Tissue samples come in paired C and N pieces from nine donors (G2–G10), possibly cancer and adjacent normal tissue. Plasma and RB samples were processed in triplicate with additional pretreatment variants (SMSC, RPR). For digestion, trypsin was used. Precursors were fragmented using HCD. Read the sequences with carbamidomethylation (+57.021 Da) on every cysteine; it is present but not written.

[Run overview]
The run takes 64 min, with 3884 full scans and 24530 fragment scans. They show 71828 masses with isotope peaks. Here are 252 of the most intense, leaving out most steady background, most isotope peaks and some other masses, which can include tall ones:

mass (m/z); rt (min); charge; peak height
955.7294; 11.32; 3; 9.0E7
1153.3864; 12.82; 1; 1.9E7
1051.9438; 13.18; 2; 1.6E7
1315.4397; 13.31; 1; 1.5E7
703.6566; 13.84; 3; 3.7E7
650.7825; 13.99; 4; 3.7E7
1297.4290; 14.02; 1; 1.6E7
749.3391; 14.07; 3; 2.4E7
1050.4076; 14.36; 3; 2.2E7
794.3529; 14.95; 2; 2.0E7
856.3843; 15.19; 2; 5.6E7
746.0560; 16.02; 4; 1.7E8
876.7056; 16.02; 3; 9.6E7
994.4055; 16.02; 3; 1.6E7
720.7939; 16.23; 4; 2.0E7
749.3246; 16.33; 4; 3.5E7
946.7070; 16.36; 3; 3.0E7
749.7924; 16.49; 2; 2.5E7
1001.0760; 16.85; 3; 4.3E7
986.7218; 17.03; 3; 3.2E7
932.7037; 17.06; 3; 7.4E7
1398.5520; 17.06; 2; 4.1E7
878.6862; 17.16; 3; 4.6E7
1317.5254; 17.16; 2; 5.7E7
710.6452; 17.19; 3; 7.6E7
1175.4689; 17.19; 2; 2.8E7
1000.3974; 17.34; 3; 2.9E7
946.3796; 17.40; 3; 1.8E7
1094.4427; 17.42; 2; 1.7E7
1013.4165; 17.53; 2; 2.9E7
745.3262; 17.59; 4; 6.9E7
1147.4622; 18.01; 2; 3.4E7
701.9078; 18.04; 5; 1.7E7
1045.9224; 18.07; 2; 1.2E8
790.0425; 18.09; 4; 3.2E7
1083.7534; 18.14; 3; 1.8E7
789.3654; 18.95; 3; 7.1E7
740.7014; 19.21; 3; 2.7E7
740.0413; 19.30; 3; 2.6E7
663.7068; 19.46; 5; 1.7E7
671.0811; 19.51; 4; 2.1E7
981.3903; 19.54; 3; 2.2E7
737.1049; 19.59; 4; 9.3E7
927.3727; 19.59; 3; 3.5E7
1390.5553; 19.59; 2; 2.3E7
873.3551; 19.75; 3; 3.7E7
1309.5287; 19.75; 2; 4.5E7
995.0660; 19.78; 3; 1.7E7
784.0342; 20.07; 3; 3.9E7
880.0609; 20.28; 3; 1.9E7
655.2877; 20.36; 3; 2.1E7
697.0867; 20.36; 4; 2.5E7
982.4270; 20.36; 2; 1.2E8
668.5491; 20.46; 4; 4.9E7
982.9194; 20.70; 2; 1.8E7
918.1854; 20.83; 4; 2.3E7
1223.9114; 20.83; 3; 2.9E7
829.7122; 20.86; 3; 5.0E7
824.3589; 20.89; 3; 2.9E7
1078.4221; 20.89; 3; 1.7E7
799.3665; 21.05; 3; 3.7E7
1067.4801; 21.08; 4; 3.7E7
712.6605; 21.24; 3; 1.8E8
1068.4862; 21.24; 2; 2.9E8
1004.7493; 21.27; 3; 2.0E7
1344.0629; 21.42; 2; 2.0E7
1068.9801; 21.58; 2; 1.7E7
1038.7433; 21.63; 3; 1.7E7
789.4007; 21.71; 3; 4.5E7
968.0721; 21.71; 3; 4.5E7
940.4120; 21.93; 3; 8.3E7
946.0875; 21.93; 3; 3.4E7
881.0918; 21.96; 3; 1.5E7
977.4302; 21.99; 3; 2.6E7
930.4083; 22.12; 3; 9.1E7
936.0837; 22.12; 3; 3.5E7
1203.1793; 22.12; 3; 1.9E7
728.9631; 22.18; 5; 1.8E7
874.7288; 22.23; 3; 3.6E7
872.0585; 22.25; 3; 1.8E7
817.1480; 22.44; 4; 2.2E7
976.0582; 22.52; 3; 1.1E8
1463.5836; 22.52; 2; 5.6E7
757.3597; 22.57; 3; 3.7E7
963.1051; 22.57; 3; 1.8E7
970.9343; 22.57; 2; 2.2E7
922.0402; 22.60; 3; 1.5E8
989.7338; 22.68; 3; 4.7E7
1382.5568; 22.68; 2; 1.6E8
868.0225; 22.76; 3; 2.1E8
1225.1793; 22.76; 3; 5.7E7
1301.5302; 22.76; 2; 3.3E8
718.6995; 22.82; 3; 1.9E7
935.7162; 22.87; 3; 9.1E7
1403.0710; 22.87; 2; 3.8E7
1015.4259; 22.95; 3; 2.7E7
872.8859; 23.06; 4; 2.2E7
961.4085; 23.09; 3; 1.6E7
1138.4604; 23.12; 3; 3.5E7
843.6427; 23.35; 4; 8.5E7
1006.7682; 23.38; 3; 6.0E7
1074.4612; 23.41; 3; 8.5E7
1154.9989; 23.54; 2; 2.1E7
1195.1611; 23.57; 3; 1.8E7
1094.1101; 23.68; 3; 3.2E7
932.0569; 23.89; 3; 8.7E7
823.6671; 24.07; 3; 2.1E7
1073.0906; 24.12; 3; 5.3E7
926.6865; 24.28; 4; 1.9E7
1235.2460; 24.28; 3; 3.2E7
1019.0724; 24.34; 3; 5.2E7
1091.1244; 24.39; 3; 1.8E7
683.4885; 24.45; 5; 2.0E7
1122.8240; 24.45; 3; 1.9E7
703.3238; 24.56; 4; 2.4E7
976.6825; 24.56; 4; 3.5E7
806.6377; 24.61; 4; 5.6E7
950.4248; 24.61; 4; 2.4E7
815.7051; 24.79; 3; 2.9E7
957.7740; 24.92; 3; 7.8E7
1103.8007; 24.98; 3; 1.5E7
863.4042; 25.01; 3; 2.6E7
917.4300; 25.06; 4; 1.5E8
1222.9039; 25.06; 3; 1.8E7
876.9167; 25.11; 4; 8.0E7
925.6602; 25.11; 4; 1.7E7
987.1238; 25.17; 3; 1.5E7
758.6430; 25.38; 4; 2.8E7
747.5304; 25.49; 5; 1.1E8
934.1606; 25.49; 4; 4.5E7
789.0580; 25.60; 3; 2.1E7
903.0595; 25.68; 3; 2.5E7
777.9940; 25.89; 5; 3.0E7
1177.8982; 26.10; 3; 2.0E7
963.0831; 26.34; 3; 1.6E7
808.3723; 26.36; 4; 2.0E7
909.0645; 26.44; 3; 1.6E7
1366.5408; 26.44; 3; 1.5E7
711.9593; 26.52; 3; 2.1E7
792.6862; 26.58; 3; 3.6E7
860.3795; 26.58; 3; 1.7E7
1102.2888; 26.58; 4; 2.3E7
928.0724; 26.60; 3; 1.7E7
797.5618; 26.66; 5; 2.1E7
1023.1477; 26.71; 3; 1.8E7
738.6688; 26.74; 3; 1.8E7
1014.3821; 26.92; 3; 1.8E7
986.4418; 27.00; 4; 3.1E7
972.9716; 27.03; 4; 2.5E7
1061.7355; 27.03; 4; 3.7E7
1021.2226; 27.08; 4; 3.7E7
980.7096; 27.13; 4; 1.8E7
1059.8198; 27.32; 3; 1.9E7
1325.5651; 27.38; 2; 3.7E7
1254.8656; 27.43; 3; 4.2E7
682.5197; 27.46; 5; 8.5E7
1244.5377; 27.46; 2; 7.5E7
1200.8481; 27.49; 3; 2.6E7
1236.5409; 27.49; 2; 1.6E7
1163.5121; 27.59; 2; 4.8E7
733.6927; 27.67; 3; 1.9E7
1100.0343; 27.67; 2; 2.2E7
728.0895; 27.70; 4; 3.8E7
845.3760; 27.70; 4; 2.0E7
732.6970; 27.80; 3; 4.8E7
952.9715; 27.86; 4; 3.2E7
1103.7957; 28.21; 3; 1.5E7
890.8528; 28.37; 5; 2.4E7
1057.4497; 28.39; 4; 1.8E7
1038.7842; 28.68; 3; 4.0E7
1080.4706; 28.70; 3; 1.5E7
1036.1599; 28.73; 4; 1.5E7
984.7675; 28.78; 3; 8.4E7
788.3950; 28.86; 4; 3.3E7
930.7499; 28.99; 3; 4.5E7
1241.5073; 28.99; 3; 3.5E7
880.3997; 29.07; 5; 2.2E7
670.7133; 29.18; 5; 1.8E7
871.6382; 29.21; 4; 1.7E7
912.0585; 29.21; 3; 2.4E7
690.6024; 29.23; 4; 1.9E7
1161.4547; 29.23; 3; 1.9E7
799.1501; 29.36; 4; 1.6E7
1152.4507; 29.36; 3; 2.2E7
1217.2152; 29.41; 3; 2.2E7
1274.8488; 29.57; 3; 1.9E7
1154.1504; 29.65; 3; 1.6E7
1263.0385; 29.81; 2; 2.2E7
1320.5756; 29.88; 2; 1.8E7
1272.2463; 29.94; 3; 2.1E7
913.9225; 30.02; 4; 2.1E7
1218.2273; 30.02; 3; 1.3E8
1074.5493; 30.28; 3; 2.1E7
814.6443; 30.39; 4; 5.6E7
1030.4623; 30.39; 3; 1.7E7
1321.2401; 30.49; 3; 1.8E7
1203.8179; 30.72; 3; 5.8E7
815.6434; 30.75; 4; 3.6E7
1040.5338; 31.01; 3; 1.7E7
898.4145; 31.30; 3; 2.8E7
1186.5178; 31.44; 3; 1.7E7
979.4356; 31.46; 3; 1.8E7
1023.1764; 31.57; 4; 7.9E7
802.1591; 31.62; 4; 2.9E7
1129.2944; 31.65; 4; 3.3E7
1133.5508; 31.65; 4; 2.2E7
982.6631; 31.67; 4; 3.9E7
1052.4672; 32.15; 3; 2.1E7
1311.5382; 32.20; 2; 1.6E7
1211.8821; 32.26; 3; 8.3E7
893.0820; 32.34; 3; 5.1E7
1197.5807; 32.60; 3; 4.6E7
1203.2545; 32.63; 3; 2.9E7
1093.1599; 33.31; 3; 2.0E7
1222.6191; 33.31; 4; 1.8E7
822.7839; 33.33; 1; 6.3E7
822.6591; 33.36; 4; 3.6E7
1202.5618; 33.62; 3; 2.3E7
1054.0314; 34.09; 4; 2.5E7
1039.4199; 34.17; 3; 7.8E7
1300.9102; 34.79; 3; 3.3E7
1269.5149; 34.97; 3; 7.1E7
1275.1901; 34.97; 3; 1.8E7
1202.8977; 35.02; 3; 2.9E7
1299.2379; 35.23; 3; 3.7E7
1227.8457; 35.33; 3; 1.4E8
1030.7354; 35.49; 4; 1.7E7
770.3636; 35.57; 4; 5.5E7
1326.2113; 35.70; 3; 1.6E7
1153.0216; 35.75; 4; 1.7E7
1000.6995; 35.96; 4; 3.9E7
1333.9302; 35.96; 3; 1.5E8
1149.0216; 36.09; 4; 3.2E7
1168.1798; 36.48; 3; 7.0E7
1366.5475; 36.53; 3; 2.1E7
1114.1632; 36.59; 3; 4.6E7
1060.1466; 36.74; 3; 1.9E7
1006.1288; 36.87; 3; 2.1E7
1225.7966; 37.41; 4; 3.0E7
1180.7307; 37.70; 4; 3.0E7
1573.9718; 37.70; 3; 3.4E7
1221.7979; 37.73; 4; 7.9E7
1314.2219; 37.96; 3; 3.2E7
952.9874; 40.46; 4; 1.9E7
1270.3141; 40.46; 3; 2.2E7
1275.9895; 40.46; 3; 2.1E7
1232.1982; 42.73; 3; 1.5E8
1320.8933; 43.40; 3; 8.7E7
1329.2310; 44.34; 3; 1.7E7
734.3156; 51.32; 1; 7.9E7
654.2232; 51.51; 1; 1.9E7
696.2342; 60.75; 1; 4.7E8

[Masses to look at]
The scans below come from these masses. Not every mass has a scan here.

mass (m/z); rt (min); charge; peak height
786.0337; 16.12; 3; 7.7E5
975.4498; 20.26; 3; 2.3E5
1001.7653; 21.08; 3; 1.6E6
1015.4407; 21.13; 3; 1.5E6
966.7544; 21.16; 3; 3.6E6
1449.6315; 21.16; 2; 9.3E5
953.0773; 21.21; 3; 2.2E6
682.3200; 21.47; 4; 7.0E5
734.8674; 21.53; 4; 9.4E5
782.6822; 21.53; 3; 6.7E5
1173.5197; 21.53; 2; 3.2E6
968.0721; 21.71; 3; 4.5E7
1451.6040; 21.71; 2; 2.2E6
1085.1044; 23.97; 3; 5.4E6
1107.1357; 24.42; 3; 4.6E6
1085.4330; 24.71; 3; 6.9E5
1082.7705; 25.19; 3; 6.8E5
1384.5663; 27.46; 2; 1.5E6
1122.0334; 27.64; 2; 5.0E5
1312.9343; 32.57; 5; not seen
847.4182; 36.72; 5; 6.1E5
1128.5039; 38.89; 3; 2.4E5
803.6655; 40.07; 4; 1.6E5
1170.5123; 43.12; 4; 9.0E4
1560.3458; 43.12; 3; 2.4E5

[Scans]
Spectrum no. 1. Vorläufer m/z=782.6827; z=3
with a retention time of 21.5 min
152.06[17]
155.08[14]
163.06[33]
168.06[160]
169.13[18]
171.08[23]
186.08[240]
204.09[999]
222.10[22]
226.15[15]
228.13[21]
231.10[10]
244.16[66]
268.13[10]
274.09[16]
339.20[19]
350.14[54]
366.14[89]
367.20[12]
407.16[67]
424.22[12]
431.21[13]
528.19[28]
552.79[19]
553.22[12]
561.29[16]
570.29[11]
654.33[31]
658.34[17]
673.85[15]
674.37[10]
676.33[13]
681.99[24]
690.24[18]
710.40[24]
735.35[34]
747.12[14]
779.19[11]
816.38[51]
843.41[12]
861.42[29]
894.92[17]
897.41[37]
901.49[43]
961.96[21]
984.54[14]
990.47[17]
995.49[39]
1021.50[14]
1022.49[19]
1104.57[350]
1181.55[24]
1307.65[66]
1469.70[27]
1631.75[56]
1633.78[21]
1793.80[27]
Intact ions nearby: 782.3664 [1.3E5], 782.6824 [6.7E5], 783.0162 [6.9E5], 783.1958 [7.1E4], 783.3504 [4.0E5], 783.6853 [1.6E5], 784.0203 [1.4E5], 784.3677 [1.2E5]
Best candidate: LNLTTDPK with an N-glycan of about 1445 Da, composition not settled
Match confidence: fairly high, 90%
Marked peaks:
152.06[17] ?
155.08[14] ?
163.06[33] ?
168.06[160] ox HexNAc-2H2O
169.13[18] ?
171.08[23] ?
186.08[240] ox HexNAc-H2O
204.09[999] ox HexNAc
222.10[22] ?
226.15[15] y2-H2O
228.13[21] b2
231.10[10] ?
244.16[66] y2
268.13[10] ?
274.09[16] ?
339.20[19] ?
350.14[54] ?
366.14[89] ox HexHexNAc
367.20[12] ?
407.16[67] ?
424.22[12] ?
431.21[13] int. LTTD
528.19[28] ox Hex2HexNAc
552.79[19] Y1²⁺
553.22[12] ?
561.29[16] y5
570.29[11] ?
654.33[31] Y2²⁺
658.34[17] b6
673.85[15] ?
674.37[10] y6
676.33[13] ?
681.99[24] ?
690.24[18] ?
710.40[24] ?
735.35[34] Y3²⁺
747.12[14] ?
779.19[11] ?
816.38[51] Y4²⁺
843.41[12] ?
861.42[29] ?
894.92[17] ?
897.41[37] Y5²⁺
901.49[43] Y0
961.96[21] ?
984.54[14] ?
990.47[17] ?
995.49[39] ?
1021.50[14] ?
1022.49[19] ?
1104.57[350] Y1
1181.55[24] ?
1307.65[66] Y2
1469.70[27] Y3
1631.75[56] Y4
1633.78[21] ?
1793.80[27] Y5

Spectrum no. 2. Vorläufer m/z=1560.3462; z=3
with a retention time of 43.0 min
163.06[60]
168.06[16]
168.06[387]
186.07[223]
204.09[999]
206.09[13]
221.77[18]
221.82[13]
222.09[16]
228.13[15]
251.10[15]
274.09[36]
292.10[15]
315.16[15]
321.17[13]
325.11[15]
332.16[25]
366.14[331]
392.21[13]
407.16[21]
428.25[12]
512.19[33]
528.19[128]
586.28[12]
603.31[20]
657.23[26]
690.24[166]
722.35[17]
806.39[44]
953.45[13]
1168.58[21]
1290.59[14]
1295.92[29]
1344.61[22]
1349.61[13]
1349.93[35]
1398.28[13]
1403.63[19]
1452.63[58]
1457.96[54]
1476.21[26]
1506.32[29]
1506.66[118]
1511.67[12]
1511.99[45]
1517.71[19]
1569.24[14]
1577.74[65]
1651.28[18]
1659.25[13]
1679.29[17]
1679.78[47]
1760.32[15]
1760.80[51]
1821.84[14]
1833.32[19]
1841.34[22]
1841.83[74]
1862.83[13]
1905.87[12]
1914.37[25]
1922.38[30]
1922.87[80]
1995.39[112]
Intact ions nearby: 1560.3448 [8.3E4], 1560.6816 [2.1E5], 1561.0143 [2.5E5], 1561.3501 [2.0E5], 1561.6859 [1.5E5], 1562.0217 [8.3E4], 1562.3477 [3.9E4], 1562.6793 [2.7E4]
Best candidate: YSVQLMSFVYNLSDTHLFPNASSK, glycosylated (about 1931 Da of glycan, composition uncertain)
Match confidence: fairly high, 90%
Marked peaks:
163.06[60] ?
168.06[16] ?
168.06[387] ox HexNAc-2H2O
186.07[223] ox HexNAc-H2O
204.09[999] ox HexNAc
206.09[13] ?
221.77[18] ?
221.82[13] ?
222.09[16] ?
228.13[15] int. VQ
251.10[15] b2
274.09[36] ?
292.10[15] ?
315.16[15] int. SVQ
321.17[13] y3
325.11[15] ?
332.16[25] b3-H2O
366.14[331] ox HexHexNAc
392.21[13] y4
407.16[21] ?
428.25[12] int. SVQL
512.19[33] ox HexHexNAcFuc
528.19[128] ox Hex2HexNAc
586.28[12] y6-NH3
603.31[20] y6
657.23[26] ?
690.24[166] ?
722.35[17] b6
806.39[44] ?
953.45[13] ?
1168.58[21] ?
1290.59[14] ?
1295.92[29] ?
1344.61[22] ?
1349.61[13] ?
1349.93[35] ?
1398.28[13] ?
1403.63[19] ?
1452.63[58] ?
1457.96[54] ?
1476.21[26] Y1²⁺
1506.32[29] ?
1506.66[118] ?
1511.67[12] ?
1511.99[45] ?
1517.71[19] ?
1569.24[14] ?
1577.74[65] Y2²⁺
1651.28[18] ?
1659.25[13] ?
1679.29[17] ?
1679.78[47] ?
1760.32[15] ?
1760.80[51] ?
1821.84[14] ?
1833.32[19] ?
1841.34[22] ?
1841.83[74] ?
1862.83[13] ?
1905.87[12] ?
1914.37[25] ?
1922.38[30] ?
1922.87[80] ?
1995.39[112] ?

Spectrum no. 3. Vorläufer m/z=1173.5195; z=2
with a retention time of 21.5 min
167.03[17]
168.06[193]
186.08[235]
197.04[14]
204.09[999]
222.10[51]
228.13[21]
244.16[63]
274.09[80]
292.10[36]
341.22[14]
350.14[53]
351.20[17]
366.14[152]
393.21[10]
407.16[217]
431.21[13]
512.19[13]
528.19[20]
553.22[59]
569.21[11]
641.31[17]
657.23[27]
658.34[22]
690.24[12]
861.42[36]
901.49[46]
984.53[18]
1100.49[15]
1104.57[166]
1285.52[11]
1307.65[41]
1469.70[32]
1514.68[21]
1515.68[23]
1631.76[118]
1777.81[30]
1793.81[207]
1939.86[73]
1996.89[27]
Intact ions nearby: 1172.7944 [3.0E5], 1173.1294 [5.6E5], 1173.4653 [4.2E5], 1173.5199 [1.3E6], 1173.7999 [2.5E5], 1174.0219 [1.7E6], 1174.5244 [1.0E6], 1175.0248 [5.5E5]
Best candidate: LNLTTDPK carrying about 1445 Da of N-glycan of unsettled composition
Match confidence: fairly high, 90%
Marked peaks:
167.03[17] ?
168.06[193] ox HexNAc-2H2O
186.08[235] ox HexNAc-H2O
197.04[14] ?
204.09[999] ox HexNAc
222.10[51] ?
228.13[21] b2
244.16[63] y2
274.09[80] ?
292.10[36] ?
341.22[14] b3
350.14[53] ?
351.20[17] ?
366.14[152] ox HexHexNAc
393.21[10] ?
407.16[217] ?
431.21[13] int. LTTD
512.19[13] ox HexHexNAcFuc
528.19[20] ox Hex2HexNAc
553.22[59] ?
569.21[11] ?
641.31[17] b6-NH3
657.23[27] ?
658.34[22] b6
690.24[12] ?
861.42[36] ?
901.49[46] Y0
984.53[18] ?
1100.49[15] ?
1104.57[166] Y1
1285.52[11] ?
1307.65[41] Y2
1469.70[32] Y3
1514.68[21] ?
1515.68[23] ?
1631.76[118] Y4
1777.81[30] ?
1793.81[207] Y5
1939.86[73] ?
1996.89[27] ?

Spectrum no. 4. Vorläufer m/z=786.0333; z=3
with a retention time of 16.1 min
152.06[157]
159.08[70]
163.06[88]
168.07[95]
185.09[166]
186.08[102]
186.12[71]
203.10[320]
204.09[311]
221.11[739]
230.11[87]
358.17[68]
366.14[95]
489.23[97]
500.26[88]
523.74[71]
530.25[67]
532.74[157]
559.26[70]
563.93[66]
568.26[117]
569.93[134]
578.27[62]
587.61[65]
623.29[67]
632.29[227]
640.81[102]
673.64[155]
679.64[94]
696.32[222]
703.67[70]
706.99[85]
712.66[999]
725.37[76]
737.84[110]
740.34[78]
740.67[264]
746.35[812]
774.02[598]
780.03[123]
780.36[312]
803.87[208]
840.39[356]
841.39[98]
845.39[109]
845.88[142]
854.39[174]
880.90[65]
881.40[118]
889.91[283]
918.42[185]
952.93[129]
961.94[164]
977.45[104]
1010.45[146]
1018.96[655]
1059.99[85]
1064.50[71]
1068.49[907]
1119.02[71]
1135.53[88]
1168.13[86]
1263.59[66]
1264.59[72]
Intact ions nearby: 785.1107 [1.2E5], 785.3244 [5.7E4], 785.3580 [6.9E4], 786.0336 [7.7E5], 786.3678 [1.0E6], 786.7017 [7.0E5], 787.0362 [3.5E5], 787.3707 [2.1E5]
Best candidate: not identified

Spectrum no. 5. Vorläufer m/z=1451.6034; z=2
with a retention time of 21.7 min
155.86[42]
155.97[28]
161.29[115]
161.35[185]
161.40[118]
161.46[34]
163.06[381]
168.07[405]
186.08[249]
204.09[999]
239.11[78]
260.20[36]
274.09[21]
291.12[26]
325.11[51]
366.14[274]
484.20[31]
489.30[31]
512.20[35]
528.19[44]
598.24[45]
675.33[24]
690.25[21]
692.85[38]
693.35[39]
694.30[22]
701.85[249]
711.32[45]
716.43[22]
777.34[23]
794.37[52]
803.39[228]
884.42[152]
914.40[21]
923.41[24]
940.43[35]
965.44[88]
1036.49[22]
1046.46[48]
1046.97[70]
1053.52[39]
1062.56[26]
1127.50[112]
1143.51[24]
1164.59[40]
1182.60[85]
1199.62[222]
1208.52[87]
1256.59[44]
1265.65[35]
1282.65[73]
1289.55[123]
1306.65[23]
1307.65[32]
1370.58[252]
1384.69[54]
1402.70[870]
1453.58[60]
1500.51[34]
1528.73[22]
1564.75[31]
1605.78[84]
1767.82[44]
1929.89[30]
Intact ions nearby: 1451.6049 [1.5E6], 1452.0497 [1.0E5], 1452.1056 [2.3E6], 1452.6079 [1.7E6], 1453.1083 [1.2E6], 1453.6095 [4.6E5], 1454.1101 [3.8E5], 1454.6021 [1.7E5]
Best candidate: HTNMN[Glycan:HexNAc2Hex8]LTQLK
Match confidence: fairly high, 90%
Marked peaks:
155.86[42] ?
155.97[28] ?
161.29[115] ?
161.35[185] ?
161.40[118] ?
161.46[34] ?
163.06[381] ?
168.07[405] ox HexNAc-2H2O
186.08[249] ox HexNAc-H2O
204.09[999] ox HexNAc
239.11[78] b2
260.20[36] y2
274.09[21] ?
291.12[26] ?
325.11[51] ?
366.14[274] ox HexHexNAc
484.20[31] b4
489.30[31] y4
512.20[35] ?
528.19[44] ox Hex2HexNAc
598.24[45] b5
675.33[24] ?
690.25[21] ?
692.85[38] ?
693.35[39] ?
694.30[22] b6-NH3
701.85[249] Y1²⁺
711.32[45] b6
716.43[22] y6
777.34[23] ?
794.37[52] ?
803.39[228] Y2²⁺
884.42[152] Y3²⁺
914.40[21] ?
923.41[24] b8-NH3
940.43[35] b8
965.44[88] Y4²⁺
1036.49[22] b9-NH3
1046.46[48] Y5²⁺
1046.97[70] Y5²⁺ iso1
1053.52[39] b9
1062.56[26] y9
1127.50[112] ?
1143.51[24] ?
1164.59[40] ?
1182.60[85] ?
1199.62[222] Y0
1208.52[87] ?
1256.59[44] ?
1265.65[35] ?
1282.65[73] ?
1289.55[123] ?
1306.65[23] ?
1307.65[32] ?
1370.58[252] ?
1384.69[54] ?
1402.70[870] Y1
1453.58[60] ?
1500.51[34] ?
1528.73[22] ?
1564.75[31] ?
1605.78[84] Y2
1767.82[44] Y3
1929.89[30] Y4

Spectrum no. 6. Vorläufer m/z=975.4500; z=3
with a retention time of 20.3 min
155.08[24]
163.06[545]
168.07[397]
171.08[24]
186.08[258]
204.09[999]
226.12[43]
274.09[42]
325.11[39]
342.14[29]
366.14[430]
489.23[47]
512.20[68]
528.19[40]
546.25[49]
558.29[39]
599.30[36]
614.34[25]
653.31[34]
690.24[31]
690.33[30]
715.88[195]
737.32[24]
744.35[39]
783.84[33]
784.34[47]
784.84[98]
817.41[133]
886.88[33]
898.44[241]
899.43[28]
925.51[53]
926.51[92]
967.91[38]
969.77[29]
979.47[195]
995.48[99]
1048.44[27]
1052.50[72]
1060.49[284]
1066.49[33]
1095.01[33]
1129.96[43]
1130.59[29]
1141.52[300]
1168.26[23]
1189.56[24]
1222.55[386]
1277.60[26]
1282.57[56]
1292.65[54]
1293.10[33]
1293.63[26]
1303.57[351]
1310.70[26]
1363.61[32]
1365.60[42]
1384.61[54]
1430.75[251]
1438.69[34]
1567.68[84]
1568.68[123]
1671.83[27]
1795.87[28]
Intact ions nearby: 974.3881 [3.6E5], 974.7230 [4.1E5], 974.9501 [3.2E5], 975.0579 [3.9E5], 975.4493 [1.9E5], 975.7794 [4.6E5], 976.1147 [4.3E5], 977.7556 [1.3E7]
Best candidate: GGP[Oxidation]GGP[Oxidation]GPQGPP[Oxidation]GKNGETGPQGPPGPTGP[Oxidation]GGDK
Match confidence: very low, 30%
Marked peaks:
155.08[24] ?
163.06[545] ?
168.07[397] ?
171.08[24] ?
186.08[258] ?
204.09[999] ?
226.12[43] ?
274.09[42] ?
325.11[39] ?
342.14[29] b5
366.14[430] ?
489.23[47] y5
512.20[68] ?
528.19[40] ?
546.25[49] y6
558.29[39] ?
599.30[36] ?
614.34[25] ?
653.31[34] ?
690.24[31] ?
690.33[30] ?
715.88[195] ?
737.32[24] b9
744.35[39] y8
783.84[33] ?
784.34[47] y9-NH3
784.84[98] ?
817.41[133] ?
886.88[33] ?
898.44[241] ?
899.43[28] ?
925.51[53] ?
926.51[92] ?
967.91[38] ?
969.77[29] parent-NH3³⁺
979.47[195] ?
995.48[99] y11
1048.44[27] ?
1052.50[72] y12
1060.49[284] ?
1066.49[33] ?
1095.01[33] ?
1129.96[43] ?
1130.59[29] ?
1141.52[300] ?
1168.26[23] ?
1189.56[24] b14
1222.55[386] ?
1277.60[26] y14
1282.57[56] ?
1292.65[54] ?
1293.10[33] ?
1293.63[26] ?
1303.57[351] ?
1310.70[26] ?
1363.61[32] ?
1365.60[42] ?
1384.61[54] ?
1430.75[251] ?
1438.69[34] ?
1567.68[84] ?
1568.68[123] ?
1671.83[27] ?
1795.87[28] ?

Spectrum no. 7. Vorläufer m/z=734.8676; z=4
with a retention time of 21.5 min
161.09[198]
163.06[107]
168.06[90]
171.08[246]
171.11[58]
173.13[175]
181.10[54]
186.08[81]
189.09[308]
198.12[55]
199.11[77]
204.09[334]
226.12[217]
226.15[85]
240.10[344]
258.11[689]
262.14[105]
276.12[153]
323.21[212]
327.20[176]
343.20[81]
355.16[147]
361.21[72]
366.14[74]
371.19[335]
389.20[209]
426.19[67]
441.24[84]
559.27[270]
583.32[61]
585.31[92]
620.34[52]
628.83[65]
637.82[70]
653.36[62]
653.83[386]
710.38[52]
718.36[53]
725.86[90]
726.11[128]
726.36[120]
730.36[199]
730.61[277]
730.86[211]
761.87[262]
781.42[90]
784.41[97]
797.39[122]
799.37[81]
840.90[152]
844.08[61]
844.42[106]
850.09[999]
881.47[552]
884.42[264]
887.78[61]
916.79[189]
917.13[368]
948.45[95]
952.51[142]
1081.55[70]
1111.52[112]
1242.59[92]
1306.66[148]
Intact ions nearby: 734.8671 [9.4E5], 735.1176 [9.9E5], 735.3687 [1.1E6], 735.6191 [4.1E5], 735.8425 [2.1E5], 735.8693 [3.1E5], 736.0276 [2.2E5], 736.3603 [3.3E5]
Best candidate: STSLPTKPTQGASSASEPQEAPPKPAEDK
Match confidence: high, 99%
Marked peaks:
161.09[198] a2
163.06[107] ?
168.06[90] ?
171.08[246] b2-H2O
171.11[58] int. PT-CO
173.13[175] ?
181.10[54] int. PT-H2O
186.08[81] ?
189.09[308] b2
198.12[55] int. PQ-CO
199.11[77] int. PT
204.09[334] ?
226.12[217] int. PQ
226.15[85] int. KP
240.10[344] ?
258.11[689] b3-H2O
262.14[105] y2
276.12[153] b3
323.21[212] int. PPK
327.20[176] int. PTK
343.20[81] ?
355.16[147] int. EPQ
361.21[72] a4
366.14[74] ?
371.19[335] b4-H2O
389.20[209] b4
426.19[67] int. PQEA
441.24[84] y8²⁺
559.27[270] y5
583.32[61] ?
585.31[92] b12²⁺
620.34[52] int. PPKPAE
628.83[65] b13²⁺
637.82[70] ?
653.36[62] int. PTKPTQ
653.83[386] y12²⁺
710.38[52] ?
718.36[53] y13²⁺
725.86[90] ?
726.11[128] ?
726.36[120] ?
730.36[199] parent-H2O⁴⁺
730.61[277] parent-NH3⁴⁺
730.86[211] parent-NH3⁴⁺ iso1
761.87[262] y14²⁺
781.42[90] ?
784.41[97] y7
797.39[122] y15²⁺
799.37[81] ?
840.90[152] y16²⁺
844.08[61] ?
844.42[106] ?
850.09[999] y25³⁺
881.47[552] y8
884.42[264] y17²⁺
887.78[61] y26³⁺
916.79[189] y27³⁺
917.13[368] y27³⁺ iso1
948.45[95] y19²⁺
952.51[142] y9
1081.55[70] y10
1111.52[112] y22²⁺
1242.59[92] ?
1306.66[148] y12

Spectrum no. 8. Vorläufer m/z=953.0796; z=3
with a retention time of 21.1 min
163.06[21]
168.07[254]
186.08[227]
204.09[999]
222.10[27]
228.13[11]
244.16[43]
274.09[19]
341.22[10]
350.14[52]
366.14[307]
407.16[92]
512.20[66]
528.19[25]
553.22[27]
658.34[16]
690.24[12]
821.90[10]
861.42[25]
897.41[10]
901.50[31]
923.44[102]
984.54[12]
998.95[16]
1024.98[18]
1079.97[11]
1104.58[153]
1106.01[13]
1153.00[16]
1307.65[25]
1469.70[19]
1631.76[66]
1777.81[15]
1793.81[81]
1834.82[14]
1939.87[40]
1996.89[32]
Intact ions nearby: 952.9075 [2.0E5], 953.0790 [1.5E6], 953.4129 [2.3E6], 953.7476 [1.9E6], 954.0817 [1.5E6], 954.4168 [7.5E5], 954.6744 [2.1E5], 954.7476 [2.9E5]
Best candidate: LNLTTDPK carrying about 1956 Da of N-glycan of unsettled composition
Match confidence: fairly high, 90%
Marked peaks:
163.06[21] ?
168.07[254] ox HexNAc-2H2O
186.08[227] ox HexNAc-H2O
204.09[999] ox HexNAc
222.10[27] ?
228.13[11] b2
244.16[43] y2
274.09[19] ?
341.22[10] b3
350.14[52] ?
366.14[307] ox HexHexNAc
407.16[92] ?
512.20[66] ox HexHexNAcFuc
528.19[25] ox Hex2HexNAc
553.22[27] ?
658.34[16] b6
690.24[12] ?
821.90[10] ?
861.42[25] ?
897.41[10] Y5²⁺
901.50[31] Y0
923.44[102] ?
984.54[12] ?
998.95[16] ?
1024.98[18] ?
1079.97[11] ?
1104.58[153] Y1
1106.01[13] ?
1153.00[16] ?
1307.65[25] Y2
1469.70[19] Y3
1631.76[66] Y4
1777.81[15] ?
1793.81[81] Y5
1834.82[14] ?
1939.87[40] ?
1996.89[32] ?

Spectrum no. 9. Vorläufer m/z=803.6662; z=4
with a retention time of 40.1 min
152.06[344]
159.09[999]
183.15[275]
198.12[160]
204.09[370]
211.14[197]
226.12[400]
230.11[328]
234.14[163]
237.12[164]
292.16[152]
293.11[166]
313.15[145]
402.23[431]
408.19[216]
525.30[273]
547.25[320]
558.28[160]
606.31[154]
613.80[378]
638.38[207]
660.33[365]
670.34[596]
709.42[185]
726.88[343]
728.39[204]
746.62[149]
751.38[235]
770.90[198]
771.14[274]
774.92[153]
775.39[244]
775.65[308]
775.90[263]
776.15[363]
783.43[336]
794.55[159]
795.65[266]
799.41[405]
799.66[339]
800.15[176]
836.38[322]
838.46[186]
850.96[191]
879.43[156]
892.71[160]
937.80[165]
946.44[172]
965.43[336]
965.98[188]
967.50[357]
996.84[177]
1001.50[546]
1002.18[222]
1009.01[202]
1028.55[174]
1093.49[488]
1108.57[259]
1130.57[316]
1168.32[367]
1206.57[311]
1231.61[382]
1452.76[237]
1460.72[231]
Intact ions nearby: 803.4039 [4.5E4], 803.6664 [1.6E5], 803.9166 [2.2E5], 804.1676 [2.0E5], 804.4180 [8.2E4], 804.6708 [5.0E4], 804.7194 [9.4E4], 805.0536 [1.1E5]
Best candidate: LPQTLSRGWGDQLIWTQTYEEALYKSK
Match confidence: high, 99%
Marked peaks:
152.06[344] ?
159.09[999] immonium W
183.15[275] a2
198.12[160] ?
204.09[370] ?
211.14[197] b2
226.12[400] ?
230.11[328] ?
234.14[163] y2
237.12[164] ?
292.16[152] ?
293.11[166] ?
313.15[145] ?
402.23[431] ?
408.19[216] ?
525.30[273] y4
547.25[320] ?
558.28[160] ?
606.31[154] b11²⁺
613.80[378] ?
638.38[207] y5
660.33[365] ?
670.34[596] b12²⁺
709.42[185] y6
726.88[343] b13²⁺
728.39[204] ?
746.62[149] ?
751.38[235] ?
770.90[198] ?
771.14[274] ?
774.92[153] ?
775.39[244] y26⁴⁺
775.65[308] y26⁴⁺ iso1
775.90[263] y26⁴⁺ iso2
776.15[363] y26⁴⁺ iso3
783.43[336] b14²⁺
794.55[159] ?
795.65[266] ?
799.41[405] parent-NH3⁴⁺
799.66[339] parent-NH3⁴⁺ iso1
800.15[176] ?
836.38[322] ?
838.46[186] y7
850.96[191] ?
879.43[156] ?
892.71[160] ?
937.80[165] ?
946.44[172] ?
965.43[336] ?
965.98[188] ?
967.50[357] y8
996.84[177] ?
1001.50[546] ?
1002.18[222] ?
1009.01[202] ?
1028.55[174] ?
1093.49[488] ?
1108.57[259] ?
1130.57[316] y9
1168.32[367] ?
1206.57[311] ?
1231.61[382] y10
1452.76[237] b13
1460.72[231] y12

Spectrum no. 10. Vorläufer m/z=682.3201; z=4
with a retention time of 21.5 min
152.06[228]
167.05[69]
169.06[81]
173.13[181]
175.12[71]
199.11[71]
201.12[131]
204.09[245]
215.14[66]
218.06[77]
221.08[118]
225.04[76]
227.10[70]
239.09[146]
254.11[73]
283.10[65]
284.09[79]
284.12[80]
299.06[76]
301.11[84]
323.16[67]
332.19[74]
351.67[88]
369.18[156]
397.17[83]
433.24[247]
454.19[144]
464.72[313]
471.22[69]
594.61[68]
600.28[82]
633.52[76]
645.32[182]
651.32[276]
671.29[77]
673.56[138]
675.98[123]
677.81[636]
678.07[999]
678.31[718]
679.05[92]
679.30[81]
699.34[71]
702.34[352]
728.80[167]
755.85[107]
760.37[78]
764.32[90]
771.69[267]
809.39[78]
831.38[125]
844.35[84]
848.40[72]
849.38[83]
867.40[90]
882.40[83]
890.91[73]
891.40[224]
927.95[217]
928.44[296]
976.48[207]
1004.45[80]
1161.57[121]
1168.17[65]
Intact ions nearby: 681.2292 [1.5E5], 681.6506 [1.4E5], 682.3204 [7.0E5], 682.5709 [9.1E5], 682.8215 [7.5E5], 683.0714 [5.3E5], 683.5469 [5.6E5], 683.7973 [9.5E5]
Best candidate: QGDLGCGSPPHRPPAPSSPEGPDTGQK
Match confidence: high, 99%
Marked peaks:
152.06[228] ?
167.05[69] ?
169.06[81] b2-NH3
173.13[181] ?
175.12[71] ?
199.11[71] int. PE-CO
201.12[131] ?
204.09[245] ?
215.14[66] ?
218.06[77] int. GC
221.08[118] ?
225.04[76] ?
227.10[70] int. PE
239.09[146] ?
254.11[73] ?
283.10[65] b3-H2O
284.09[79] b3-NH3
284.12[80] int. PEG
299.06[76] ?
301.11[84] b3
323.16[67] y6²⁺
332.19[74] y3
351.67[88] y7²⁺
369.18[156] int. PSSP
397.17[83] b4-NH3
433.24[247] y4
454.19[144] b5-NH3
464.72[313] y9²⁺
471.22[69] b5
594.61[68] ?
600.28[82] y12²⁺
633.52[76] ?
645.32[182] y6
651.32[276] y19³⁺
671.29[77] ?
673.56[138] ?
675.98[123] ?
677.81[636] parent-H2O⁴⁺
678.07[999] parent-NH3⁴⁺
678.31[718] parent-NH3⁴⁺ iso1
679.05[92] ?
679.30[81] ?
699.34[71] y21³⁺
702.34[352] y7
728.80[167] ?
755.85[107] b15-NH3²⁺
760.37[78] ?
764.32[90] ?
771.69[267] y23³⁺
809.39[78] y24³⁺
831.38[125] y8
844.35[84] ?
848.40[72] ?
849.38[83] ?
867.40[90] ?
882.40[83] ?
890.91[73] b18-H2O²⁺
891.40[224] b18-NH3²⁺
927.95[217] y18²⁺
928.44[296] y9
976.48[207] y19²⁺
1004.45[80] b20-NH3²⁺
1161.57[121] ?
1168.17[65] ?

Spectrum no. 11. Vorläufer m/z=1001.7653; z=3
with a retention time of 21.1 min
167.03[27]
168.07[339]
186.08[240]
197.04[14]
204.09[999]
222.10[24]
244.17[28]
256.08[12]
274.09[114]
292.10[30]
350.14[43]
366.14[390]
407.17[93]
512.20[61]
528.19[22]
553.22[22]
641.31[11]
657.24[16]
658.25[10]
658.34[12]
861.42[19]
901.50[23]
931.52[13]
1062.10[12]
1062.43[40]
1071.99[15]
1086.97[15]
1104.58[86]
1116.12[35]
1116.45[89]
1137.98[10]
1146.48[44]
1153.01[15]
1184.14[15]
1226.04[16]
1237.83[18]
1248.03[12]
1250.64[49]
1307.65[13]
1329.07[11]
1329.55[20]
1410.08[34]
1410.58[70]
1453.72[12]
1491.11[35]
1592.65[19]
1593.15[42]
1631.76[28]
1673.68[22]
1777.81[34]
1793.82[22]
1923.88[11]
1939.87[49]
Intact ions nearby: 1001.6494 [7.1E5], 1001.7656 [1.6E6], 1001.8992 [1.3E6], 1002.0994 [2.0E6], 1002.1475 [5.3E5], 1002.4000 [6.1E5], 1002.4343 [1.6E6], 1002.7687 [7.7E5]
Best candidate: unassigned

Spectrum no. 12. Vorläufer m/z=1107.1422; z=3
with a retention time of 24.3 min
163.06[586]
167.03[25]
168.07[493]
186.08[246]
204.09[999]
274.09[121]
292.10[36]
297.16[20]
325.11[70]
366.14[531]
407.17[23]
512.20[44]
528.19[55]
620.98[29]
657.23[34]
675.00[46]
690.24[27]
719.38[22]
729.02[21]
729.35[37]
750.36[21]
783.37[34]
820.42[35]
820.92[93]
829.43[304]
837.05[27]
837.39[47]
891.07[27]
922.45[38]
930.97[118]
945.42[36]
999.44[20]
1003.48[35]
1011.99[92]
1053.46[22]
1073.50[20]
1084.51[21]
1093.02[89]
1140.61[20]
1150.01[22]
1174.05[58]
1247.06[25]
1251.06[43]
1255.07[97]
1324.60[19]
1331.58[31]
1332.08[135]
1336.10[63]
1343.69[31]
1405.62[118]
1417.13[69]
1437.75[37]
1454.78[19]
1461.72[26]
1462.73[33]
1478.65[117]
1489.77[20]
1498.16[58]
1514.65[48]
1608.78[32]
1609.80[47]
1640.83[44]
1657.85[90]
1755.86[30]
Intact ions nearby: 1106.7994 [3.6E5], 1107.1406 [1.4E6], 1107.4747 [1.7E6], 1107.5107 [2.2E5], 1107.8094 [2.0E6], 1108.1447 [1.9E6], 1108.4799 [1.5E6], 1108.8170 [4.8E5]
Best candidate: unidentified

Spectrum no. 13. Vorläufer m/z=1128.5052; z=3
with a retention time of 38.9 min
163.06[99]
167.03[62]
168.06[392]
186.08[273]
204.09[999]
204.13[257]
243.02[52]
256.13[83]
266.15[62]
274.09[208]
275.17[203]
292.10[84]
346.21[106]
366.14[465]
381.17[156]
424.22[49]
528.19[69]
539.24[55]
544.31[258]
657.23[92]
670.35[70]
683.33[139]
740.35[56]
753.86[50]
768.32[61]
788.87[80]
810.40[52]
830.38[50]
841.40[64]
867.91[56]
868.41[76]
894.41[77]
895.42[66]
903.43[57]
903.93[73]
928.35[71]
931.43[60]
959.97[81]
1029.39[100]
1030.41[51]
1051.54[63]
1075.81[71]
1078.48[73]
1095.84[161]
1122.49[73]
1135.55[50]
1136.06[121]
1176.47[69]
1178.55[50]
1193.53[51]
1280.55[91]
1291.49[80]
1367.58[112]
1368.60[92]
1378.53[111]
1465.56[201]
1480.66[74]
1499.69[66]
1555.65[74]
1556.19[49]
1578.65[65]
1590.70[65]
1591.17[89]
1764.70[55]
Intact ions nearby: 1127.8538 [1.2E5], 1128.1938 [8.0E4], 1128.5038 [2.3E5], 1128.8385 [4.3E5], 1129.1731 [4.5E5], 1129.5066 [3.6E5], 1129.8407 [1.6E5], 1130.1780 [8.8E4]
Best candidate: TGPPADSSKPIGPDDAIDALSSDFTCGS[Phospho]PTAAGK
Match confidence: high, 99%
Marked peaks:
163.06[99] ?
167.03[62] ?
168.06[392] ?
186.08[273] ?
204.09[999] ?
204.13[257] y2
243.02[52] ?
256.13[83] b3
266.15[62] int. PPA
274.09[208] ?
275.17[203] y3
292.10[84] ?
346.21[106] y4
366.14[465] ?
381.17[156] int. PPAD
424.22[49] b5
528.19[69] ?
539.24[55] b6
544.31[258] y6
657.23[92] ?
670.35[70] y8-H3PO4
683.33[139] ?
740.35[56] ?
753.86[50] b16²⁺
768.32[61] y8
788.87[80] ?
810.40[52] b17²⁺
830.38[50] y9-H3PO4
841.40[64] b9
867.91[56] b18²⁺
868.41[76] b18²⁺ iso1
894.41[77] ?
895.42[66] ?
903.43[57] b19²⁺
903.93[73] b19²⁺ iso1
928.35[71] y9
931.43[60] y10-H3PO4
959.97[81] b20²⁺
1029.39[100] y10
1030.41[51] ?
1051.54[63] b11
1075.81[71] y32³⁺
1078.48[73] y11-H3PO4
1095.84[161] parent-H3PO4³⁺
1122.49[73] parent-H2O³⁺
1135.55[50] ?
1136.06[121] ?
1176.47[69] y11
1178.55[50] ?
1193.53[51] y12-H3PO4
1280.55[91] y13-H3PO4
1291.49[80] y12
1367.58[112] y14-H3PO4
1368.60[92] ?
1378.53[111] y13
1465.56[201] y14
1480.66[74] ?
1499.69[66] ?
1555.65[74] ?
1556.19[49] ?
1578.65[65] y15
1590.70[65] ?
1591.17[89] ?
1764.70[55] y17

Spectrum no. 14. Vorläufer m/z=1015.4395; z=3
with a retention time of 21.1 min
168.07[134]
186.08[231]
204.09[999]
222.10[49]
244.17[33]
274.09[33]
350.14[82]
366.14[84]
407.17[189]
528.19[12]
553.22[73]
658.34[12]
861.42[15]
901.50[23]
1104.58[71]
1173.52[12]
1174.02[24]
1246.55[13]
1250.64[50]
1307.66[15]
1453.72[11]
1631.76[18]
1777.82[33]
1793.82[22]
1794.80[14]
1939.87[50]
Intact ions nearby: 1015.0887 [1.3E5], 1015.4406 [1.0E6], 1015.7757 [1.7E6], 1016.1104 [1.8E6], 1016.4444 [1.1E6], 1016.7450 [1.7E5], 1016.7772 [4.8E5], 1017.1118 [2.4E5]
Best candidate: none found

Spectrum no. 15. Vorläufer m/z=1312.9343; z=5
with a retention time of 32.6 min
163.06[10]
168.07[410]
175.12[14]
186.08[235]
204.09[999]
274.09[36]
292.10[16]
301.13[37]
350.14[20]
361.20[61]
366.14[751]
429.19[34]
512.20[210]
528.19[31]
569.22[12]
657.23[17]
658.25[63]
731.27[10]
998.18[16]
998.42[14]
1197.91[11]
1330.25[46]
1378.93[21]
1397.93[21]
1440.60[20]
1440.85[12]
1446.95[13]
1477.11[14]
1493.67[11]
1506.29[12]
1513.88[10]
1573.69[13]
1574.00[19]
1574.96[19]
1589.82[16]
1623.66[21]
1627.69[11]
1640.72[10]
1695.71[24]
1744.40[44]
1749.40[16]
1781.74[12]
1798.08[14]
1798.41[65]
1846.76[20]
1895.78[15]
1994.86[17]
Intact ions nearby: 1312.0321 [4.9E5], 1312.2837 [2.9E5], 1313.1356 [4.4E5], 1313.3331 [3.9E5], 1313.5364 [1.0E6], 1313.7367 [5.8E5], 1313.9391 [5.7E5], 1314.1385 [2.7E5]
Best candidate: unidentified

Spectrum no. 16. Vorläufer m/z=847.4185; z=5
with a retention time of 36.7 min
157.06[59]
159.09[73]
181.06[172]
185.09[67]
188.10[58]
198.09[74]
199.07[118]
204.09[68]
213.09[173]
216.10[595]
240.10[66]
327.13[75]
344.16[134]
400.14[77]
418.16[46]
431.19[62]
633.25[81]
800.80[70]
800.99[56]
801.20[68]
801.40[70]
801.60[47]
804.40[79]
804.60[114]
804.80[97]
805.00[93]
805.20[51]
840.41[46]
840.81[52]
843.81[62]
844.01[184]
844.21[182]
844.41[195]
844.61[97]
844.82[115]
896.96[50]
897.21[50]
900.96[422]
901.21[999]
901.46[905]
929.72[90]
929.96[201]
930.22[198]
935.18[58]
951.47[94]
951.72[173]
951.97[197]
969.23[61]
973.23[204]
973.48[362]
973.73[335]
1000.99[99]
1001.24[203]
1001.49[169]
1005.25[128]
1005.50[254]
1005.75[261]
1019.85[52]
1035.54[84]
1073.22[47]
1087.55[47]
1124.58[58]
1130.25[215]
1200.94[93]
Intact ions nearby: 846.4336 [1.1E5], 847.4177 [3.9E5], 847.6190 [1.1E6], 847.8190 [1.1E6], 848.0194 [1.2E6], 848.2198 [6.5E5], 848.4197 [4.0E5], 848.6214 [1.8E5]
Best candidate: SQQSSDPDPNCVDRPVEGYLAVAVVRRSDTSLTWNSVK
Match confidence: low, 60%
Marked peaks:
157.06[59] ?
159.09[73] immonium W
181.06[172] ?
185.09[67] ?
188.10[58] a2
198.09[74] b2-H2O
199.07[118] b2-NH3
204.09[68] ?
213.09[173] ?
216.10[595] b2
240.10[66] ?
327.13[75] b3-NH3
344.16[134] b3
400.14[77] ?
418.16[46] int. QSSD
431.19[62] b4
633.25[81] b6
800.80[70] ?
800.99[56] ?
801.20[68] ?
801.40[70] ?
801.60[47] ?
804.40[79] y36⁵⁺
804.60[114] y36⁵⁺ iso1
804.80[97] y36⁵⁺ iso2
805.00[93] y36⁵⁺ iso3
805.20[51] ?
840.41[46] ?
840.81[52] ?
843.81[62] parent-H2O⁵⁺
844.01[184] parent-NH3⁵⁺
844.21[182] parent-NH3⁵⁺ iso1
844.41[195] parent-NH3⁵⁺ iso2
844.61[97] parent-NH3⁵⁺ iso3
844.82[115] ?
896.96[50] ?
897.21[50] ?
900.96[422] ?
901.21[999] ?
901.46[905] ?
929.72[90] ?
929.96[201] ?
930.22[198] ?
935.18[58] y25³⁺
951.47[94] ?
951.72[173] ?
951.97[197] ?
969.23[61] ?
973.23[204] ?
973.48[362] ?
973.73[335] ?
1000.99[99] ?
1001.24[203] ?
1001.49[169] ?
1005.25[128] ?
1005.50[254] ?
1005.75[261] ?
1019.85[52] ?
1035.54[84] y9
1073.22[47] ?
1087.55[47] ?
1124.58[58] ?
1130.25[215] y30³⁺
1200.94[93] ?

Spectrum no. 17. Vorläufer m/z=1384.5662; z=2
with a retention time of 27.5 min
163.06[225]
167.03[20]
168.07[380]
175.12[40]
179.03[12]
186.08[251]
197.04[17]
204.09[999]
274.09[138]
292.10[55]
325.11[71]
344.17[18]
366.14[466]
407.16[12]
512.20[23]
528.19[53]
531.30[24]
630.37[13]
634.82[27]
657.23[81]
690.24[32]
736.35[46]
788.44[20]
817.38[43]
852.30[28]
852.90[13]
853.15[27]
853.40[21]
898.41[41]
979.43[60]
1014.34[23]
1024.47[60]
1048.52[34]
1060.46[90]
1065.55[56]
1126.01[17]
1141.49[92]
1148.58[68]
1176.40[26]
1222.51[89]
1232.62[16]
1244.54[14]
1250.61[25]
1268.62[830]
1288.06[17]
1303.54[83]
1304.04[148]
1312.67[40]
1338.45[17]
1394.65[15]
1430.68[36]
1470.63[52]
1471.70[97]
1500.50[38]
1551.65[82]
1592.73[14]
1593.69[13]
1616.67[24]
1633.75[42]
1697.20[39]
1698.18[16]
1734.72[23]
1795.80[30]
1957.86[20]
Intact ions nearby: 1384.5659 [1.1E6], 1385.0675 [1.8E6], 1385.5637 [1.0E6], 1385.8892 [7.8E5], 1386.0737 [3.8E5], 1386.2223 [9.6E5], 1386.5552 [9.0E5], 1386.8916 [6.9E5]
Best candidate: YNGTVGLWR carrying about 1703 Da of N-glycan of unsettled composition
Match confidence: fairly high, 90%
Marked peaks:
163.06[225] ?
167.03[20] ?
168.07[380] ox HexNAc-2H2O
175.12[40] y1
179.03[12] ?
186.08[251] ox HexNAc-H2O
197.04[17] ?
204.09[999] ox HexNAc
274.09[138] ?
292.10[55] ?
325.11[71] ?
344.17[18] y2-NH3
366.14[466] ox HexHexNAc
407.16[12] ?
512.20[23] ?
528.19[53] ox Hex2HexNAc
531.30[24] y4
630.37[13] y5
634.82[27] Y1²⁺
657.23[81] ?
690.24[32] ?
736.35[46] Y2²⁺
788.44[20] y7
817.38[43] Y3²⁺
852.30[28] ?
852.90[13] ?
853.15[27] ?
853.40[21] ?
898.41[41] Y4²⁺
979.43[60] Y5²⁺
1014.34[23] ?
1024.47[60] ?
1048.52[34] ?
1060.46[90] ?
1065.55[56] Y0
1126.01[17] ?
1141.49[92] ?
1148.58[68] ?
1176.40[26] ?
1222.51[89] ?
1232.62[16] ?
1244.54[14] ?
1250.61[25] ?
1268.62[830] Y1
1288.06[17] ?
1303.54[83] ?
1304.04[148] ?
1312.67[40] ?
1338.45[17] ?
1394.65[15] ?
1430.68[36] ?
1470.63[52] ?
1471.70[97] Y2
1500.50[38] ?
1551.65[82] ?
1592.73[14] ?
1593.69[13] ?
1616.67[24] ?
1633.75[42] Y3
1697.20[39] ?
1698.18[16] ?
1734.72[23] ?
1795.80[30] Y4
1957.86[20] Y5

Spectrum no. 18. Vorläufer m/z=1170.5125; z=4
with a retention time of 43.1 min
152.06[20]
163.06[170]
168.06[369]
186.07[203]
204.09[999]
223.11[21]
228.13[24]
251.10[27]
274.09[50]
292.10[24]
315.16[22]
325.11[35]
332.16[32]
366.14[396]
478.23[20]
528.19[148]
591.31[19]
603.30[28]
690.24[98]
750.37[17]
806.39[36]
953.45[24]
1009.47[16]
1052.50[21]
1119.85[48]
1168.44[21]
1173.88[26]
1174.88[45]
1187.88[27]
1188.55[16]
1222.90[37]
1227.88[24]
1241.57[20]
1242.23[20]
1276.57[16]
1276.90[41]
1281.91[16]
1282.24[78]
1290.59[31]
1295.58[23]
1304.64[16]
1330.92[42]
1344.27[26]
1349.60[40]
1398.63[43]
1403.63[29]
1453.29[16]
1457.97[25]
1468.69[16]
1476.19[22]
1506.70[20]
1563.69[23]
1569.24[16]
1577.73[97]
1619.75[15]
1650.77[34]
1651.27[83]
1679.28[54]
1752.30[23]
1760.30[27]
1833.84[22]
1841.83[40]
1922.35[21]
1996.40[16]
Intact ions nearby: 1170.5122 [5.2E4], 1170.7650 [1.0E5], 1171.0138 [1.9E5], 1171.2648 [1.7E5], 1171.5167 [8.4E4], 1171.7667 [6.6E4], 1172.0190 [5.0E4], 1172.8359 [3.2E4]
Best candidate: YSVQLMSFVYNLSDTHLFPNASSK, glycosylated (about 1931 Da of glycan, composition uncertain)
Match confidence: fairly high, 90%
Marked peaks:
152.06[20] ?
163.06[170] ?
168.06[369] ox HexNAc-2H2O
186.07[203] ox HexNAc-H2O
204.09[999] ox HexNAc
223.11[21] a2
228.13[24] int. VQ
251.10[27] b2
274.09[50] ?
292.10[24] ?
315.16[22] int. SVQ
325.11[35] ?
332.16[32] b3-H2O
366.14[396] ox HexHexNAc
478.23[20] b4
528.19[148] ox Hex2HexNAc
591.31[19] b5
603.30[28] y6
690.24[98] ?
750.37[17] y7
806.39[36] ?
953.45[24] ?
1009.47[16] ?
1052.50[21] ?
1119.85[48] ?
1168.44[21] ?
1173.88[26] ?
1174.88[45] ?
1187.88[27] ?
1188.55[16] ?
1222.90[37] ?
1227.88[24] ?
1241.57[20] ?
1242.23[20] ?
1276.57[16] ?
1276.90[41] ?
1281.91[16] ?
1282.24[78] ?
1290.59[31] ?
1295.58[23] ?
1304.64[16] ?
1330.92[42] ?
1344.27[26] ?
1349.60[40] ?
1398.63[43] ?
1403.63[29] ?
1453.29[16] ?
1457.97[25] ?
1468.69[16] ?
1476.19[22] Y1²⁺
1506.70[20] ?
1563.69[23] ?
1569.24[16] ?
1577.73[97] Y2²⁺
1619.75[15] ?
1650.77[34] Y2+Fuc²⁺
1651.27[83] Y2+Fuc²⁺ iso1
1679.28[54] ?
1752.30[23] ?
1760.30[27] ?
1833.84[22] ?
1841.83[40] ?
1922.35[21] ?
1996.40[16] ?

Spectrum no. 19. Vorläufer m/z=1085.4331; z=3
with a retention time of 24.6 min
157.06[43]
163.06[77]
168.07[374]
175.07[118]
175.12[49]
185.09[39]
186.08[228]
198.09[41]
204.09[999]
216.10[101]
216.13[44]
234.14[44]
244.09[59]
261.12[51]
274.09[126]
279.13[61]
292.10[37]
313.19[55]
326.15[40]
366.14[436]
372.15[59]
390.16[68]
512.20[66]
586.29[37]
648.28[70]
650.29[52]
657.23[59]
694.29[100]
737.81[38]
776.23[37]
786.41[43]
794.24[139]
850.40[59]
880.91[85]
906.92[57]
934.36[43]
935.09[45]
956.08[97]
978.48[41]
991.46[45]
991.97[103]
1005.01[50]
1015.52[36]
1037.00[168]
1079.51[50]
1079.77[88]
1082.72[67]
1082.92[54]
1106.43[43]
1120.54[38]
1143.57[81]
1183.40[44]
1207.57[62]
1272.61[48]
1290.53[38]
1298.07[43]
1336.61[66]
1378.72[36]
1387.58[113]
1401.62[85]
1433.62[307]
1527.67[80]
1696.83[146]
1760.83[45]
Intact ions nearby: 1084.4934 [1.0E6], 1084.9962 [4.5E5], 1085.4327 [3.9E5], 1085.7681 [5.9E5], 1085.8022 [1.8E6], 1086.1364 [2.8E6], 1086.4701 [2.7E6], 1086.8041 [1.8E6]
Best candidate: GYNHGQGSYSYSN[Deamidated]SYNSPGGGGGSDYNYESK
Match confidence: very low, 20%
Runners-up: GYNHGQGSYSYSNSYN[Deamidated]SPGGGGGSDYNYESK [very low, 15%]; GYN[Deamidated]HGQGSYSYSNSYNSPGGGGGSDYNYESK [very low, 15%]
Too few site-determining ions to place the modification firmly.
Marked peaks for the first candidate:
157.06[43] ?
163.06[77] ?
168.07[374] ?
175.07[118] ?
175.12[49] ?
185.09[39] ?
186.08[228] ?
198.09[41] ?
204.09[999] ?
216.10[101] ?
216.13[44] y2-H2O
234.14[44] y2
244.09[59] ?
261.12[51] ?
274.09[126] ?
279.13[61] ?
292.10[37] ?
313.19[55] ?
326.15[40] ?
366.14[436] ?
372.15[59] ?
390.16[68] ?
512.20[66] ?
586.29[37] ?
648.28[70] ?
650.29[52] ?
657.23[59] ?
694.29[100] y14²⁺
737.81[38] y15²⁺
776.23[37] ?
786.41[43] ?
794.24[139] ?
850.40[59] ?
880.91[85] ?
906.92[57] ?
934.36[43] b17²⁺
935.09[45] ?
956.08[97] ?
978.48[41] ?
991.46[45] ?
991.97[103] ?
1005.01[50] ?
1015.52[36] ?
1037.00[168] ?
1079.51[50] ?
1079.77[88] ?
1082.72[67] ?
1082.92[54] ?
1106.43[43] ?
1120.54[38] ?
1143.57[81] ?
1183.40[44] ?
1207.57[62] ?
1272.61[48] ?
1290.53[38] y13
1298.07[43] ?
1336.61[66] ?
1378.72[36] ?
1387.58[113] y14
1401.62[85] ?
1433.62[307] ?
1527.67[80] ?
1696.83[146] ?
1760.83[45] ?

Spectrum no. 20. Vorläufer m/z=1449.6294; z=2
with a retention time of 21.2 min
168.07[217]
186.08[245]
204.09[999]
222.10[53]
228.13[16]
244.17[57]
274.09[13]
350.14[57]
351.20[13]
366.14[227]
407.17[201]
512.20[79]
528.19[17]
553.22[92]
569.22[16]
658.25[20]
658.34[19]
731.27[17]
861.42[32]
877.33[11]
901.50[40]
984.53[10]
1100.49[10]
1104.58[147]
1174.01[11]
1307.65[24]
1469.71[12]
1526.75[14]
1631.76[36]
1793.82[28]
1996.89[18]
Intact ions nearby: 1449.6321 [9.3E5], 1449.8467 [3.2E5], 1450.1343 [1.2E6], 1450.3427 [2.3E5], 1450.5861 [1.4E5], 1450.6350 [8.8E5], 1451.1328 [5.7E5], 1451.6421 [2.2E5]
Best candidate: LNLTTDPK plus an N-glycan near 1997 Da; its composition is open
Match confidence: fairly high, 90%
Marked peaks:
168.07[217] ox HexNAc-2H2O
186.08[245] ox HexNAc-H2O
204.09[999] ox HexNAc
222.10[53] ?
228.13[16] b2
244.17[57] y2
274.09[13] ?
350.14[57] ?
351.20[13] ?
366.14[227] ox HexHexNAc
407.17[201] ?
512.20[79] ox HexHexNAcFuc
528.19[17] ox Hex2HexNAc
553.22[92] ?
569.22[16] ?
658.25[20] ?
658.34[19] b6
731.27[17] ?
861.42[32] ?
877.33[11] ?
901.50[40] Y0
984.53[10] ?
1100.49[10] ?
1104.58[147] Y1
1174.01[11] ?
1307.65[24] Y2
1469.71[12] Y3
1526.75[14] ?
1631.76[36] Y4
1793.82[28] Y5
1996.89[18] ?

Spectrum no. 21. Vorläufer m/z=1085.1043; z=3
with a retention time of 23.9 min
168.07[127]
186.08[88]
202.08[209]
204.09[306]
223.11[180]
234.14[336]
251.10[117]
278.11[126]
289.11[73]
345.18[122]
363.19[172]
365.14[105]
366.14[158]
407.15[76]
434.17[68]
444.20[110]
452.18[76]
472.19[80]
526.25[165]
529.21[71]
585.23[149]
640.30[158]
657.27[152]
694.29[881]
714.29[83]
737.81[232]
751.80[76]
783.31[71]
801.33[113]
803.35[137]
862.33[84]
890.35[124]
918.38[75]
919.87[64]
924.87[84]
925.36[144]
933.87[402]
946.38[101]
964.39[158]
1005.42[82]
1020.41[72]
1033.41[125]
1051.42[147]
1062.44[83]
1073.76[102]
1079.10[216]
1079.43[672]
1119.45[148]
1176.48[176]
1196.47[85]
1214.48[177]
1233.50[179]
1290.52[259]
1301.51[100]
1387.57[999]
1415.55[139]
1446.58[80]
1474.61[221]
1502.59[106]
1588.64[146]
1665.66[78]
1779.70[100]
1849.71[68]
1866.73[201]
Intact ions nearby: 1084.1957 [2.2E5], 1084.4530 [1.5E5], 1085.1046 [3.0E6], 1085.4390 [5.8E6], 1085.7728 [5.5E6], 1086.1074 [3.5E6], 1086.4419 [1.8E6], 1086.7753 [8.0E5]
Best candidate: GYNHGQGSYSYSNSYNSPGGGGGSDYNYESK
Match confidence: high, 99%
Marked peaks:
168.07[127] ?
186.08[88] ?
202.08[209] int. SN
204.09[306] ?
223.11[180] int. SY-CO
234.14[336] y2
251.10[117] int. SY
278.11[126] int. YN
289.11[73] int. SNS
345.18[122] y3-H2O
363.19[172] y3
365.14[105] int. YSN
366.14[158] ?
407.15[76] int. NYE
434.17[68] ?
444.20[110] a4
452.18[76] ?
472.19[80] b4
526.25[165] y4
529.21[71] b5
585.23[149] ?
640.30[158] y5
657.27[152] b6
694.29[881] y14²⁺
714.29[83] b7
737.81[232] y15²⁺
751.80[76] b14²⁺
783.31[71] b8-H2O
801.33[113] b8
803.35[137] y6
862.33[84] ?
890.35[124] b16²⁺
918.38[75] y7
919.87[64] y18²⁺
924.87[84] b17-H2O²⁺
925.36[144] b17-NH3²⁺
933.87[402] b17²⁺
946.38[101] b9-H2O
964.39[158] b9
1005.42[82] y8
1020.41[72] y20²⁺
1033.41[125] b10-H2O
1051.42[147] b10
1062.44[83] y9
1073.76[102] ?
1079.10[216] parent-H2O³⁺
1079.43[672] parent-NH3³⁺
1119.45[148] y10
1176.48[176] y11
1196.47[85] b11-H2O
1214.48[177] b11
1233.50[179] y12
1290.52[259] y13
1301.51[100] b12
1387.57[999] y14
1415.55[139] b13
1446.58[80] ?
1474.61[221] y15
1502.59[106] b14
1588.64[146] y16
1665.66[78] b15
1779.70[100] b16
1849.71[68] b17-NH3
1866.73[201] b17

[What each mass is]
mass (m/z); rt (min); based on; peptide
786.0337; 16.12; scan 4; not assigned
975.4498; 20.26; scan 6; GGP[Oxidation]GGP[Oxidation]GPQGPP[Oxidation]GKNGETGPQGPPGPTGP[Oxidation]GGDK (only a guess)
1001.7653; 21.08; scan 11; not assigned
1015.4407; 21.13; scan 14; not assigned
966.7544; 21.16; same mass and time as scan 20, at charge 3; LNLTTDPK carrying about 1997 Da of N-glycan of unsettled composition
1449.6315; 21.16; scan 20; LNLTTDPK with an N-glycan of about 1997 Da, composition not settled
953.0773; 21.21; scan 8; LNLTTDPK plus an N-glycan near 1956 Da; its composition is open
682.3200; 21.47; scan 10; QGDLGCGSPPHRPPAPSSPEGPDTGQK
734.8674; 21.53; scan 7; STSLPTKPTQGASSASEPQEAPPKPAEDK
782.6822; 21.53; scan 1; LNLTTDPK with an N-glycan of about 1445 Da, composition not settled
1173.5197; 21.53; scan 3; LNLTTDPK plus an N-glycan near 1445 Da; its composition is open
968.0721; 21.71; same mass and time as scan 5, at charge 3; HTNMN[Glycan:HexNAc2Hex8]LTQLK
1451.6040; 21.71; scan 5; HTNMN[Glycan:HexNAc2Hex8]LTQLK
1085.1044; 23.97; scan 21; GYNHGQGSYSYSNSYNSPGGGGGSDYNYESK
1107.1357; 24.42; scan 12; not assigned
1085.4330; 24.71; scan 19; GYNHGQGSYSYSN[Deamidated]SYNSPGGGGGSDYNYESK (only a guess)
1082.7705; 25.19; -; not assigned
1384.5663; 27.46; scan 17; YNGTVGLWR, glycosylated (about 1703 Da of glycan, composition uncertain)
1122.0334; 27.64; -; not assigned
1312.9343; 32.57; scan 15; not assigned
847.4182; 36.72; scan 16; SQQSSDPDPNCVDRPVEGYLAVAVVRRSDTSLTWNSVK (uncertain)
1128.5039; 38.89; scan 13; TGPPADSSKPIGPDDAIDALSSDFTCGS[Phospho]PTAAGK
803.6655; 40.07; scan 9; LPQTLSRGWGDQLIWTQTYEEALYKSK
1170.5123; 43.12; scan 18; YSVQLMSFVYNLSDTHLFPNASSK with an N-glycan of about 1931 Da, composition not settled
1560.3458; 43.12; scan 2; YSVQLMSFVYNLSDTHLFPNASSK with an N-glycan of about 1931 Da, composition not settled